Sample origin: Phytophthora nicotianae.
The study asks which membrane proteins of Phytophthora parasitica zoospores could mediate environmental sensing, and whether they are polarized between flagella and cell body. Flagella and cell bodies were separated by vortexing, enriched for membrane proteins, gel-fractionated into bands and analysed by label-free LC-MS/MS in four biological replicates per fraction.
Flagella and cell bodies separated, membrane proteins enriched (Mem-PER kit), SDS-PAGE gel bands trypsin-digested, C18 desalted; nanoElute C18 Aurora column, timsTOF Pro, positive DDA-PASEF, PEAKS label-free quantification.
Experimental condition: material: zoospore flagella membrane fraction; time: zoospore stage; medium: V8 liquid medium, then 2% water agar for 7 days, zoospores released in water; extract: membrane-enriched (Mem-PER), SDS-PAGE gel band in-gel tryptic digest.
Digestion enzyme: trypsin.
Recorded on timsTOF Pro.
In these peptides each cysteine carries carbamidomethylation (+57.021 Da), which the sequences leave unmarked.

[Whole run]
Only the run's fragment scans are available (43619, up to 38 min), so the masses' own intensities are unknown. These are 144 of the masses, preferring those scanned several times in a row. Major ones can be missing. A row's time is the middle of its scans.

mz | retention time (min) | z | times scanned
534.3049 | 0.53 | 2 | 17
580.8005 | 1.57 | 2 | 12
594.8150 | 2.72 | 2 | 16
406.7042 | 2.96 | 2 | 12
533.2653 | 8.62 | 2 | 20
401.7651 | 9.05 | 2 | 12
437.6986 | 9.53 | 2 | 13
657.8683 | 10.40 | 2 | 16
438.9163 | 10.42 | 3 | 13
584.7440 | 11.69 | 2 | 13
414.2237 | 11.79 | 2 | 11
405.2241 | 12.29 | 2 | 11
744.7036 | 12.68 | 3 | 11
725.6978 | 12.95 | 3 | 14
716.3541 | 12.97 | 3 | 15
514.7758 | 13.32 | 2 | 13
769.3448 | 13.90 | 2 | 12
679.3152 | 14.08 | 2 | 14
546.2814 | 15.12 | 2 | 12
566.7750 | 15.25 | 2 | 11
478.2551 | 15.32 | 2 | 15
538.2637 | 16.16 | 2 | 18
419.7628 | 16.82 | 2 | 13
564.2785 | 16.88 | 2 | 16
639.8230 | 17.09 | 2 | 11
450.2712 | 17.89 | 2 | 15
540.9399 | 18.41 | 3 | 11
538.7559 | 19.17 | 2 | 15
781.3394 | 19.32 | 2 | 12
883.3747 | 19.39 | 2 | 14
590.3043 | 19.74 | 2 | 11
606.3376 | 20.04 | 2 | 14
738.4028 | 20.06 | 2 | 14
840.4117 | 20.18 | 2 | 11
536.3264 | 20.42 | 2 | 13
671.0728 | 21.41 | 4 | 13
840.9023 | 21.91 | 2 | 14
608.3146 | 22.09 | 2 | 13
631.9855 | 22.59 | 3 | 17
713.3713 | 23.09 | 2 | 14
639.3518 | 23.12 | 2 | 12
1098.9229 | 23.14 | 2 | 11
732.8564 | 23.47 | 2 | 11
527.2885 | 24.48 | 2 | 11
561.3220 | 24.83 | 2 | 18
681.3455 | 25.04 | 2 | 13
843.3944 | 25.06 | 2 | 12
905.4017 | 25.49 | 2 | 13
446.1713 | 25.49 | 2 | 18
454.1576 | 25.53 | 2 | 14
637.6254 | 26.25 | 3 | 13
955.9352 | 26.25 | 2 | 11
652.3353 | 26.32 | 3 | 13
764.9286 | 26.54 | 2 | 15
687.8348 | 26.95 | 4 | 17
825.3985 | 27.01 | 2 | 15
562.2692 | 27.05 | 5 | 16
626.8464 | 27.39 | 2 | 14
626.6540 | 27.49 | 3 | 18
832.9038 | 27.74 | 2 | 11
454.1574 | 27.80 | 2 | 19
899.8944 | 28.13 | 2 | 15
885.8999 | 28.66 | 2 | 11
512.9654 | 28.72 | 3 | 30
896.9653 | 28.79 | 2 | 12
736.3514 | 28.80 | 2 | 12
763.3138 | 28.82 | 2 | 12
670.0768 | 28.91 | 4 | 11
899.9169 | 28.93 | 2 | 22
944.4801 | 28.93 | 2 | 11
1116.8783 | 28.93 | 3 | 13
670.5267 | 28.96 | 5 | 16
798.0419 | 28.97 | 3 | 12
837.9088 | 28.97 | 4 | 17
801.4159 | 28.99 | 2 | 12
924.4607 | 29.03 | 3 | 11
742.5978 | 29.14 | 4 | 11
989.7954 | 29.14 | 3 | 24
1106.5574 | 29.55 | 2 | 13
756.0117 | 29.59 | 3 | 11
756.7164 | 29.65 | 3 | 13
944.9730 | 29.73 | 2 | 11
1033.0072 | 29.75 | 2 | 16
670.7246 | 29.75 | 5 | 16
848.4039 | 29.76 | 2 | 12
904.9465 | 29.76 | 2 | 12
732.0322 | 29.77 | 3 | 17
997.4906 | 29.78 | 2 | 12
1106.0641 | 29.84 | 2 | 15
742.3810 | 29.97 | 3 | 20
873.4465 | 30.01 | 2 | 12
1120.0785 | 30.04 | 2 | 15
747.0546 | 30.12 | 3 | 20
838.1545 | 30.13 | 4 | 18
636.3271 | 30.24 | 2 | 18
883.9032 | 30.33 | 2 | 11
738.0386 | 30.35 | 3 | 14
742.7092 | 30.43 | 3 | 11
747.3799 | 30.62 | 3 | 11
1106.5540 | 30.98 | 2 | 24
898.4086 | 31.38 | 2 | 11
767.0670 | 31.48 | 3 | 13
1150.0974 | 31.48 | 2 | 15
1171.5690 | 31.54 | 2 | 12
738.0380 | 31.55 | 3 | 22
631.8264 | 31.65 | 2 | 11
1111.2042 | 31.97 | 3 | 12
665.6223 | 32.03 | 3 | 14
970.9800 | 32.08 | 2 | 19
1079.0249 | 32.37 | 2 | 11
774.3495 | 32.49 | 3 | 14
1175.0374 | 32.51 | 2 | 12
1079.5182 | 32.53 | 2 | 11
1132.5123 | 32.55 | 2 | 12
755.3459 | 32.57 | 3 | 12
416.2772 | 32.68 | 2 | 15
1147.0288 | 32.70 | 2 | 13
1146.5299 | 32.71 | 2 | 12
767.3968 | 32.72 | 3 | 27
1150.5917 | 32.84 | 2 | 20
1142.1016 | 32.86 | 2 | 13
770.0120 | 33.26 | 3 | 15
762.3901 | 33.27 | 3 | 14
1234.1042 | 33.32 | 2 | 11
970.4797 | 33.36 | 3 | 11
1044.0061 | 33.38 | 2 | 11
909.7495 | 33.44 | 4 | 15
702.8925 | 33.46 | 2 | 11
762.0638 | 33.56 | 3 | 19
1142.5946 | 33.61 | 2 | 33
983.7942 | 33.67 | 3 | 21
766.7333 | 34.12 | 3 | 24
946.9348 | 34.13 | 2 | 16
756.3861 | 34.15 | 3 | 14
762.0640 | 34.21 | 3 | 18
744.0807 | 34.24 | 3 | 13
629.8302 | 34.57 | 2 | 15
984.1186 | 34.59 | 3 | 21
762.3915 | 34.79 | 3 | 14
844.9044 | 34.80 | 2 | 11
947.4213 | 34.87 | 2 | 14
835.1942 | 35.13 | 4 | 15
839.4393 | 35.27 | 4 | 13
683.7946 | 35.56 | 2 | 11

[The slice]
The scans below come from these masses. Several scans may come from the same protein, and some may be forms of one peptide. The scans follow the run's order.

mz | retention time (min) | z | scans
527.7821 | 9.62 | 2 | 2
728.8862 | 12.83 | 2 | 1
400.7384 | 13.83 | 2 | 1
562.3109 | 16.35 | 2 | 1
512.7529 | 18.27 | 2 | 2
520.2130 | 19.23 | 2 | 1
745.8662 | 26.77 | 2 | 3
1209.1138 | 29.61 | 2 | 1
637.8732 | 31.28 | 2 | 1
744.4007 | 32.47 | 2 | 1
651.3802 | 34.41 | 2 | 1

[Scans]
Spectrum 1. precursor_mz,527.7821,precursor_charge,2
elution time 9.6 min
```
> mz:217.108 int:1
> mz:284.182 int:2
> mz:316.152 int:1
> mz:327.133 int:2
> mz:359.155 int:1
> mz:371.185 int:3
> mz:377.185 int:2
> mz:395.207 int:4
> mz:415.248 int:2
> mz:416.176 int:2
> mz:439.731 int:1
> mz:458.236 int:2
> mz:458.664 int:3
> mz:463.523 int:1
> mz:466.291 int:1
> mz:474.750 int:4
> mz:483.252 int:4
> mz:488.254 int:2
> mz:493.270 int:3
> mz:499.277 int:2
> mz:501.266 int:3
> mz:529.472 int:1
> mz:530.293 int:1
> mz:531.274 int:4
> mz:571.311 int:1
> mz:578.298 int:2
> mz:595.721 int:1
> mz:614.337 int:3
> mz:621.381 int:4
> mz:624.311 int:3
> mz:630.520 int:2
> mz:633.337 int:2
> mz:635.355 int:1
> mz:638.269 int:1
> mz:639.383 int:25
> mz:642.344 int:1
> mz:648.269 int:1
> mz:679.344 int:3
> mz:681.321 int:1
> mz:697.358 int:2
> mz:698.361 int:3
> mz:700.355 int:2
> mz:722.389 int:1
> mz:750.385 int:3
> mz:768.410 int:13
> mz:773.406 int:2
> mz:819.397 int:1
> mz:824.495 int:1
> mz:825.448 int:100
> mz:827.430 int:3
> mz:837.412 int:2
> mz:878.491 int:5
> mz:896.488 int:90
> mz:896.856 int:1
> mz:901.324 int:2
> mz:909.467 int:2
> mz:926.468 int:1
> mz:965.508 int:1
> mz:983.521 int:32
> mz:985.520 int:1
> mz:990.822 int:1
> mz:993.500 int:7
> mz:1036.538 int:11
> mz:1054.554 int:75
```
Likeliest peptide: ASAGELLEHK
Est. probability: 99%
Protein: non-specific serine/threonine protein kinase (AM587_10005270, W2GJQ0)
Assignments:
ion	m/z
y3-H2O	395.207
b5	416.176
y9-H2O++	483.252
y5-H2O	621.381
y5	639.383
b7	642.344
y6	768.410
y7	825.448
y8	896.488
y9-H2O	965.508
y9	983.521
precursor	1054.554

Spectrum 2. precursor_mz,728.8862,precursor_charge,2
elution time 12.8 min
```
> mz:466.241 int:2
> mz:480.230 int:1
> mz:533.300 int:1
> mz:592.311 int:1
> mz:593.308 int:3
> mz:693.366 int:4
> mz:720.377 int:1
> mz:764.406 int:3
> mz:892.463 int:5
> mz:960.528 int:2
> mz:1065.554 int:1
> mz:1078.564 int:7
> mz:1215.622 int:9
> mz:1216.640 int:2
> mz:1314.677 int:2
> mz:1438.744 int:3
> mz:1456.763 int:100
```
Likeliest peptide: AAVHSVQATISMNK
Est. probability: 99%
Protein: non-specific serine/threonine protein kinase (AM587_10005270, W2GJQ0)
Assignments:
ion	m/z
b5	466.241
y5	592.311
b7	693.366
precursor-NH3++	720.377
b8	764.406
y8	892.463
b10-H2O	960.528
b11	1065.554
y10	1078.564
y11	1215.622
y12	1314.677
precursor	1456.763

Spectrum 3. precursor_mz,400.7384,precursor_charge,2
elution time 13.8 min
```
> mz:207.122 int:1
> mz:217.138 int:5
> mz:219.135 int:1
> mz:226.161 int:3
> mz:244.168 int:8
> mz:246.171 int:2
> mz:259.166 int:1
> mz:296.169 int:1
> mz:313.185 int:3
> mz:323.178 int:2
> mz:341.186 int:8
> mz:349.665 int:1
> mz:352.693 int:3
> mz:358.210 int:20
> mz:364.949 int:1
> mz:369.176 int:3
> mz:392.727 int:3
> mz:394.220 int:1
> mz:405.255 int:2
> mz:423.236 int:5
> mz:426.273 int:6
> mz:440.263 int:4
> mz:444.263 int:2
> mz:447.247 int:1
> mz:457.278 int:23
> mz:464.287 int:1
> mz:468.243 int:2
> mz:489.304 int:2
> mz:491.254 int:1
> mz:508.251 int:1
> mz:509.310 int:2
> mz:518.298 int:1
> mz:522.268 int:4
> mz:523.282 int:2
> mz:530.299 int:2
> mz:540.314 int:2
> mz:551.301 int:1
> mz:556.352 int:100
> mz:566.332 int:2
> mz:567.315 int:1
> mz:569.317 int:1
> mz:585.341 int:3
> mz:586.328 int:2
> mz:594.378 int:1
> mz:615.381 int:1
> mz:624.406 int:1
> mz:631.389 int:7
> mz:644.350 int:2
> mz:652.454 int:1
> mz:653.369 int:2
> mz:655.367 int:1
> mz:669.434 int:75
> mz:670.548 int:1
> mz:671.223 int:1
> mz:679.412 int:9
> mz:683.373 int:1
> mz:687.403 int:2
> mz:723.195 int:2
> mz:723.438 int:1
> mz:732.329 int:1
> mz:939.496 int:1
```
Likeliest peptide: MLVVNPK
Est. probability: 99%
Protein: non-specific serine/threonine protein kinase (AM587_10005270, W2GJQ0)
Assignments:
ion	m/z
a2	217.138
y2	244.168
y3-NH3	341.186
y3	358.210
internal LVVN	426.273
y4	457.278
y5	556.352
y6	669.434

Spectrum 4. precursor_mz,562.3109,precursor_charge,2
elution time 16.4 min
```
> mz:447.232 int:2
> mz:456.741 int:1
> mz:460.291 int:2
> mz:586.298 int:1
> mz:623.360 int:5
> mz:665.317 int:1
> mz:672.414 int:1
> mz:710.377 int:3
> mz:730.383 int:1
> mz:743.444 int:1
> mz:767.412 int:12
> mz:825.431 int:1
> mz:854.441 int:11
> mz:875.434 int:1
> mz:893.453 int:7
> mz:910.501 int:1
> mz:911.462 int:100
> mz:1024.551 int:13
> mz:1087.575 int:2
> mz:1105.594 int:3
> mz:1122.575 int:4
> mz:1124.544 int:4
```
Likeliest peptide: VIGSGSYSVVR
Est. probability: 99%
Protein: non-specific serine/threonine protein kinase (AM587_10005270, W2GJQ0)
Assignments:
ion	m/z
y9-H2O++	447.232
y4	460.291
y5	623.360
y6	710.377
y7	767.412
y8	854.441
y9-H2O	893.453
y9	911.462
y10	1024.551

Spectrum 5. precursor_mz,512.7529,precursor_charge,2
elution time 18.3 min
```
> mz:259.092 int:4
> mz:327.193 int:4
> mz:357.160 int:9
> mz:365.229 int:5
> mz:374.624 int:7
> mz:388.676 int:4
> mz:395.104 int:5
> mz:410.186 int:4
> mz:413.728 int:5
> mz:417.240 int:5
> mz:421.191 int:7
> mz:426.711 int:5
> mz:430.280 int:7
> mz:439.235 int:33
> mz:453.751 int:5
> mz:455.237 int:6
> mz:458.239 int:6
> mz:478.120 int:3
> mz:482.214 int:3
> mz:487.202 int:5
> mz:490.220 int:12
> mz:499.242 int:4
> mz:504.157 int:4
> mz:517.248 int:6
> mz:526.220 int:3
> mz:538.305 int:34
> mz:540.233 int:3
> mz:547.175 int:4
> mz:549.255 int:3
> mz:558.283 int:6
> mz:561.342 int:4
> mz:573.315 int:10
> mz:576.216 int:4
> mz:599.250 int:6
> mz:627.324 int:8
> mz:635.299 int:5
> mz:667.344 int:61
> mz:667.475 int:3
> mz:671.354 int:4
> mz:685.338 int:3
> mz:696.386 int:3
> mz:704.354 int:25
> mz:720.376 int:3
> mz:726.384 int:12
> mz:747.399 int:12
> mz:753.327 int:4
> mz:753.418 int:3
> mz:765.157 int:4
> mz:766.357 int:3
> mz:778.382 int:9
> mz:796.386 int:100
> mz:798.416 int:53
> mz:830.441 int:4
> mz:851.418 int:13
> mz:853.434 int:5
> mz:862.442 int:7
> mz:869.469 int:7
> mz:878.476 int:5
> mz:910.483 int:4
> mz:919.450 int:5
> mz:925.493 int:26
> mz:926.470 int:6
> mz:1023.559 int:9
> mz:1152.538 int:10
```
Likeliest peptide: DLEEVYTR
Est. probability: 85%
Protein: Peroxin/Ferlin domain-containing protein (L915_16713, W2G464)
Assignments:
ion	m/z
y3	439.235
y7++	455.237
b4	487.202
y4	538.305
y5	667.344
y6-H2O	778.382
y6	796.386

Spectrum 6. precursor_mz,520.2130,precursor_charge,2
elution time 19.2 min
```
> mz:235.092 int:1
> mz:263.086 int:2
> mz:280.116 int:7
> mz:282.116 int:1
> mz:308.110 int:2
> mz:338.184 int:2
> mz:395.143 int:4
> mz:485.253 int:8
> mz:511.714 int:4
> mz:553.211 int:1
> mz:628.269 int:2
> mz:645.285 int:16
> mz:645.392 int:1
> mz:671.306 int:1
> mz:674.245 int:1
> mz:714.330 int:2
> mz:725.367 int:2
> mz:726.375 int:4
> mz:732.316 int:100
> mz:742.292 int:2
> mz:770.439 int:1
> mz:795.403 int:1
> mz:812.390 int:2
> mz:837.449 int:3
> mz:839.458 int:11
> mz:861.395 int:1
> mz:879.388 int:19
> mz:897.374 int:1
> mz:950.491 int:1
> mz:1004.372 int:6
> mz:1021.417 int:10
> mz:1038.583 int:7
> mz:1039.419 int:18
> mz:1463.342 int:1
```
Likeliest peptide: CFSCFYR
Est. probability: 99%
Protein: non-specific serine/threonine protein kinase (AM587_10005270, W2GJQ0)
Assignments:
ion	m/z
a2	280.116
b2	308.110
y2	338.184
b3	395.143
y3	485.253
y4	645.285
y5	732.316
y6	879.388
precursor	1039.419

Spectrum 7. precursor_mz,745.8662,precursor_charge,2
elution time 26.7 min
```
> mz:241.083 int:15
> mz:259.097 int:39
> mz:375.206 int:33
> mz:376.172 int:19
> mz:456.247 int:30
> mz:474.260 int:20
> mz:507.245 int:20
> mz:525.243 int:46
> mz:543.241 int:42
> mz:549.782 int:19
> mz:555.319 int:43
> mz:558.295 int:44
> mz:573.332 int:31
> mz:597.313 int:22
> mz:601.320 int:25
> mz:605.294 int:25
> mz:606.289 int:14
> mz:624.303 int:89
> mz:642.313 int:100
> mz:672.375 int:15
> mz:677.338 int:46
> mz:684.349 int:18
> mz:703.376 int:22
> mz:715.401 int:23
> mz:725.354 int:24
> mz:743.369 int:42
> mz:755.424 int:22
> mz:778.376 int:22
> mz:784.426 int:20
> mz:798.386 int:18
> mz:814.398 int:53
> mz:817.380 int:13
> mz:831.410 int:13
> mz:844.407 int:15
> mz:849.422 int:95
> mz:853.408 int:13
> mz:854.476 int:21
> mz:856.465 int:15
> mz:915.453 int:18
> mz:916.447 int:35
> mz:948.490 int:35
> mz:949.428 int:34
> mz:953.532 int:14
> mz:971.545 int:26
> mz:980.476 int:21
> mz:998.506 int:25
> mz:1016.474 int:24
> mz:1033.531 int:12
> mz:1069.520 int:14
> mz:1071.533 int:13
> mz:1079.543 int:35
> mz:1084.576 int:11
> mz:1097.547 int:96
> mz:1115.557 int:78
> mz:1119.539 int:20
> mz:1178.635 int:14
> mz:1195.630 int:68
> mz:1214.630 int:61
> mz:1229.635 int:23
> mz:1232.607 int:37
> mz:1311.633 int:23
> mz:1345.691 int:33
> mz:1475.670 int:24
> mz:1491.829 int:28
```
Likeliest peptide: GDAPTTVTATTVVEE
Est. probability: 99%
Protein: non-specific serine/threonine protein kinase (AM587_10005270, W2GJQ0)
Assignments:
ion	m/z
y2-H2O	259.097
y3	376.172
b6	543.241
b7-H2O	624.303
b7	642.313
y6	677.338
b8-H2O	725.354
b8	743.369
b9	814.398
y8-H2O	831.410
y8	849.422
b10	915.453
y9	948.490
b12-H2O	1097.547
b12	1115.557
b13	1214.630
y12-H2O	1229.635

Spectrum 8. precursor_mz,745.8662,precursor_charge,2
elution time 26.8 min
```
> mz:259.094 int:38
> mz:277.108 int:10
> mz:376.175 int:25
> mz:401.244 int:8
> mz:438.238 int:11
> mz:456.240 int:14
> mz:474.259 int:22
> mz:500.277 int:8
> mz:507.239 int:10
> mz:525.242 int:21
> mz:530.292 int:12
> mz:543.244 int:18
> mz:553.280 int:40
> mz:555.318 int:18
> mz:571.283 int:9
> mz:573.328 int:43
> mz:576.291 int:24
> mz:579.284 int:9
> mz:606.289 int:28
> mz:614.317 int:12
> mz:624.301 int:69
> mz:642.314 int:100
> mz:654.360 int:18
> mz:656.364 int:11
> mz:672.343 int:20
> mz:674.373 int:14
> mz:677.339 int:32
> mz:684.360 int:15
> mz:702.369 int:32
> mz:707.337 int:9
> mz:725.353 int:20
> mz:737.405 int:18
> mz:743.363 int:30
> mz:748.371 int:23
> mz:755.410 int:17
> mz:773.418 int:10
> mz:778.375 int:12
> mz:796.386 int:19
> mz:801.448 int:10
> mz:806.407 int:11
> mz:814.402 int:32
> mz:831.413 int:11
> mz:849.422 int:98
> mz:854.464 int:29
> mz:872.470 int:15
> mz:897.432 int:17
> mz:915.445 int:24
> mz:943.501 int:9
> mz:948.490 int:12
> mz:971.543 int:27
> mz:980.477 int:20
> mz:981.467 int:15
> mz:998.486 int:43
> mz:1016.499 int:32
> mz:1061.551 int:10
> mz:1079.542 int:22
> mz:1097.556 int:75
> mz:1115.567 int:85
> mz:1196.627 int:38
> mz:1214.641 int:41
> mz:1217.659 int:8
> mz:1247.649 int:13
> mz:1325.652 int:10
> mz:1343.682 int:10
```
The same precursor as scan 7 and at about the same time. Recurring here: scan 7's b9, b10, b12, b13, y3, y6, y8 and y9.
Likeliest peptide: GDAPTTVTATTVVEE
Est. probability: 99%
Protein: non-specific serine/threonine protein kinase (AM587_10005270, W2GJQ0)
Assignments:
ion	m/z
y2-H2O	259.094
y2	277.108
y3	376.175
internal TTVV	401.244
internal PTTVT	500.277
b6-H2O	525.242
b6	543.244
y5	576.291
a7	614.317
b7-H2O	624.301
b7	642.314
y6	677.339
b8-H2O	725.353
b8	743.363
y7	748.371
b9-H2O	796.386
b9	814.402
y8-H2O	831.413
y8	849.422
b10-H2O	897.432
b10	915.445
y9	948.490
b11-H2O	998.486
b11	1016.499
b12-H2O	1097.556
b12	1115.567
b13-H2O	1196.627
b13	1214.641
y12	1247.649
b14-H2O	1325.652
b14	1343.682

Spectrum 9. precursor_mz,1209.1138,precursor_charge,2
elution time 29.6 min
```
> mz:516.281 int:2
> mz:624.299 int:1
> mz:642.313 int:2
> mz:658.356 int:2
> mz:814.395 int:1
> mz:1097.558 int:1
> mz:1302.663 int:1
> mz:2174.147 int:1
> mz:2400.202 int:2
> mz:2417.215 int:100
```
Relative to scan 7, this peptide measures about 926.50 Da heavier. Shared peaks include that scan's b7 and b9. Shifted by that mass: that scan's y3 to 1302.663 (y13 here).
Likeliest peptide: GDAPTTVTATTVVEETSVAASPQGK
Est. probability: 90%
Protein: non-specific serine/threonine protein kinase (AM587_10005270, W2GJQ0)
Assignments:
ion	m/z
y5	516.281
b7-H2O	624.299
b7	642.313
y7	658.356
b9	814.395
b12-H2O	1097.558
y13	1302.663
y22	2174.147
precursor	2417.215

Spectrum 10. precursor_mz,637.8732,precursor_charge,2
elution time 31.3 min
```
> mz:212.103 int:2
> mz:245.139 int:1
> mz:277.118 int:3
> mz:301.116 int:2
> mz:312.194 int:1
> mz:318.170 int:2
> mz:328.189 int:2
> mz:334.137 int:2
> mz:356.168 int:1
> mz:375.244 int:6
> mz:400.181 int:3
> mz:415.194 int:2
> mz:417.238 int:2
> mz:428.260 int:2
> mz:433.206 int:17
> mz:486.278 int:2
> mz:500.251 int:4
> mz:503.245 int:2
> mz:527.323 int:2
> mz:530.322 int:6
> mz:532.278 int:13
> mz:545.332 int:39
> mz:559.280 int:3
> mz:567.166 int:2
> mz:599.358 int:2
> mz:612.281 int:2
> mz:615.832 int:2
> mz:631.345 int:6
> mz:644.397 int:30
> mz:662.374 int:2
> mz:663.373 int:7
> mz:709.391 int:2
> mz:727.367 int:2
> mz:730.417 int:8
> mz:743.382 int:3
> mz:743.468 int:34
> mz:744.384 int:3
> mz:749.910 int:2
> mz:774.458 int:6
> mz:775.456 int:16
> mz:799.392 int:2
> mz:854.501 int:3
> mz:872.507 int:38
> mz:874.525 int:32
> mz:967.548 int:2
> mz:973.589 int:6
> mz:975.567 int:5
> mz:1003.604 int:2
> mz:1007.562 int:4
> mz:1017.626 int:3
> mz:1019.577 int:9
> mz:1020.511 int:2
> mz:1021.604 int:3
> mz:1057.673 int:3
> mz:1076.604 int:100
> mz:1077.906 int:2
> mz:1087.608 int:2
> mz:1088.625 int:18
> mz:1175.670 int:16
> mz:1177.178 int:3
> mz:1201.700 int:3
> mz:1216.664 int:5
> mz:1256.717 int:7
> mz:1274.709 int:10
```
Likeliest peptide: VVGFEVVPTSIK
Est. probability: 99%
Protein: Transmembrane 9 superfamily member (L914_13586, W2IIK3)
Assignments:
ion	m/z
internal FE	277.118
internal EVV	328.189
internal VGFE	433.206
y5-H2O	527.323
b5	532.278
y5	545.332
b6	631.345
y6	644.397
b7	730.417
y7	743.468
y8-H2O	854.501
y8	872.507
y9	1019.577
y10	1076.604
y11	1175.670
Probably co-isolated: GQDVVIMLVGNK (2+), giving b3 301.116, b4 400.181, b7 743.382, y7 774.458

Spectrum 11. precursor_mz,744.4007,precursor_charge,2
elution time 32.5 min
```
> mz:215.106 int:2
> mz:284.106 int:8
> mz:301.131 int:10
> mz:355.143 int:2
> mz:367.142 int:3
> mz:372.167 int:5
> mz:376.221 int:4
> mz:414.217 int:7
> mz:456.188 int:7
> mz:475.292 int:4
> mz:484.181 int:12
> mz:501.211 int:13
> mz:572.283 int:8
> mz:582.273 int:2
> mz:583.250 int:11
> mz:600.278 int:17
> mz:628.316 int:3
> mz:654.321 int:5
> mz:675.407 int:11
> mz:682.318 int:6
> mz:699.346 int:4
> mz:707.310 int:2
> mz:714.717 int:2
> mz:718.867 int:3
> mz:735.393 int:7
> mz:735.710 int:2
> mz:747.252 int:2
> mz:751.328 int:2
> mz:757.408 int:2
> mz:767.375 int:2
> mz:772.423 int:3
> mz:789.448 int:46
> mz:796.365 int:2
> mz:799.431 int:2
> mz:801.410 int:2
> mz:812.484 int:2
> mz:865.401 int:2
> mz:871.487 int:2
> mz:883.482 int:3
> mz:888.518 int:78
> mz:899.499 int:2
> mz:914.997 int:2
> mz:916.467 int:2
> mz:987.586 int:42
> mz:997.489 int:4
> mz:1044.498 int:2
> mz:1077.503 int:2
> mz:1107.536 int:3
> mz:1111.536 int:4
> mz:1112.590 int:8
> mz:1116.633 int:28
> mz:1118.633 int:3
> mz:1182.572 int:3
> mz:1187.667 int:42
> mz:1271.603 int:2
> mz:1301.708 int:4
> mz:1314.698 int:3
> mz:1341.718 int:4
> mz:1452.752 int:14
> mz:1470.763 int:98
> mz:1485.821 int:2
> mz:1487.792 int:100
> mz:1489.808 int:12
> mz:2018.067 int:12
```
Likeliest peptide: WNAEVVNSLVSAAK
Est. probability: 99%
Protein: 6,7-dimethyl-8-ribityllumazine synthase (L914_09511, W2NC28)
Assignments:
ion	m/z
b2-NH3	284.106
b2	301.131
b3-NH3	355.143
b3	372.167
y4	376.221
y5	475.292
b4-NH3	484.181
b4	501.211
a5	572.283
b5-H2O	582.273
b5-NH3	583.250
b5	600.278
y7	675.407
b6-NH3	682.318
b6	699.346
precursor-H2O++	735.393
y8-NH3	772.423
y8	789.448
b7-NH3	796.365
y9-NH3	871.487
y9	888.518
y10	987.586
b10	1112.590
y11	1116.633
b11-NH3	1182.572
y12	1187.667
y13	1301.708
precursor	1487.792

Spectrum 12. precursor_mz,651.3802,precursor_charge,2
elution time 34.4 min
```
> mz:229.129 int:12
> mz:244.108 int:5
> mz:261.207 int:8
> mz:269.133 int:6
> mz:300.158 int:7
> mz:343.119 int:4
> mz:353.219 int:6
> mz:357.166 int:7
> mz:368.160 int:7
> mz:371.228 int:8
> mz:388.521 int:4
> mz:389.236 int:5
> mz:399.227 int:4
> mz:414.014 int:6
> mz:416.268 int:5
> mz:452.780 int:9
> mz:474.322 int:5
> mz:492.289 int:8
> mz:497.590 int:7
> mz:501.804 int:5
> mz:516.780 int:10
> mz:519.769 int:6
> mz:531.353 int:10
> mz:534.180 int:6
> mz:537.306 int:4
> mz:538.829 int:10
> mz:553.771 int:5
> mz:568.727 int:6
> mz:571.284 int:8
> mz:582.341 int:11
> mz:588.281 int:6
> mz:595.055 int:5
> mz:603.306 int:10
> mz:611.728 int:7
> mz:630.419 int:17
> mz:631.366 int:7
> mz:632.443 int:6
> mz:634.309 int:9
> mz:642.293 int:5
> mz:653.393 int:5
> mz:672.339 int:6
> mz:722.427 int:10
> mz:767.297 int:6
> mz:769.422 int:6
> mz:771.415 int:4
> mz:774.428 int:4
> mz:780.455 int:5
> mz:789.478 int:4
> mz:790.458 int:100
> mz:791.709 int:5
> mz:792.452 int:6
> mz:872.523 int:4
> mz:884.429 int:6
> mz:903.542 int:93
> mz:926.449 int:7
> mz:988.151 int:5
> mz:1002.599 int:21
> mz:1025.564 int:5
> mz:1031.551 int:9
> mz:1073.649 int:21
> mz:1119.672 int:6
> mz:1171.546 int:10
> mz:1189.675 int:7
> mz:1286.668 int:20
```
Likeliest peptide: LDAVICVGTLIK
Est. probability: 99%
Protein: 6,7-dimethyl-8-ribityllumazine synthase (L914_09511, W2NC28)
Assignments:
ion	m/z
b3	300.158
b4	399.227
y4	474.322
y9++	501.804
y5	531.353
y6	630.419
b6	672.339
b7	771.415
y7	790.458
y8	903.542
y9	1002.599
y10	1073.649

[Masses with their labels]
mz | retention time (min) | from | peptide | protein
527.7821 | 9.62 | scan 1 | ASAGELLEHK | non-specific serine/threonine protein kinase (W2GJQ0)
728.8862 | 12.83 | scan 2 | AAVHSVQATISMNK | non-specific serine/threonine protein kinase (W2GJQ0)
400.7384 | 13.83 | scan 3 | MLVVNPK | non-specific serine/threonine protein kinase (W2GJQ0)
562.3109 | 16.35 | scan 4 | VIGSGSYSVVR | non-specific serine/threonine protein kinase (W2GJQ0)
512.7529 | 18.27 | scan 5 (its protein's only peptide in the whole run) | DLEEVYTR | Peroxin/Ferlin domain-containing protein (W2G464) (rests on one peptide)
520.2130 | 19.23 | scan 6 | CFSCFYR | non-specific serine/threonine protein kinase (W2GJQ0)
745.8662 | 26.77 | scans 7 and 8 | GDAPTTVTATTVVEE | non-specific serine/threonine protein kinase (W2GJQ0)
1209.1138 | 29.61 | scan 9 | GDAPTTVTATTVVEETSVAASPQGK | non-specific serine/threonine protein kinase (W2GJQ0)
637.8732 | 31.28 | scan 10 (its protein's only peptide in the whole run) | VVGFEVVPTSIK | Transmembrane 9 superfamily member (W2IIK3) (rests on one peptide)
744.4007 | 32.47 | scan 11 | WNAEVVNSLVSAAK | 6,7-dimethyl-8-ribityllumazine synthase (W2NC28)
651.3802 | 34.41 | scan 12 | LDAVICVGTLIK | 6,7-dimethyl-8-ribityllumazine synthase (W2NC28)

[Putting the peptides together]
- Scans 1, 2, 3, 4, 6, 7, 8 and 9: 7 peptides of non-specific serine/threonine protein kinase (AM587_10005270, W2GJQ0). These scans cover residues 3-9, 22-46, 58-68, 291-297, 300-309 and 339-352 of its 370 residues.
- Scans 11 and 12: 2 peptides of 6,7-dimethyl-8-ribityllumazine synthase (L914_09511, W2NC28). These scans cover residues 42-55 and 92-103 of its 225 residues.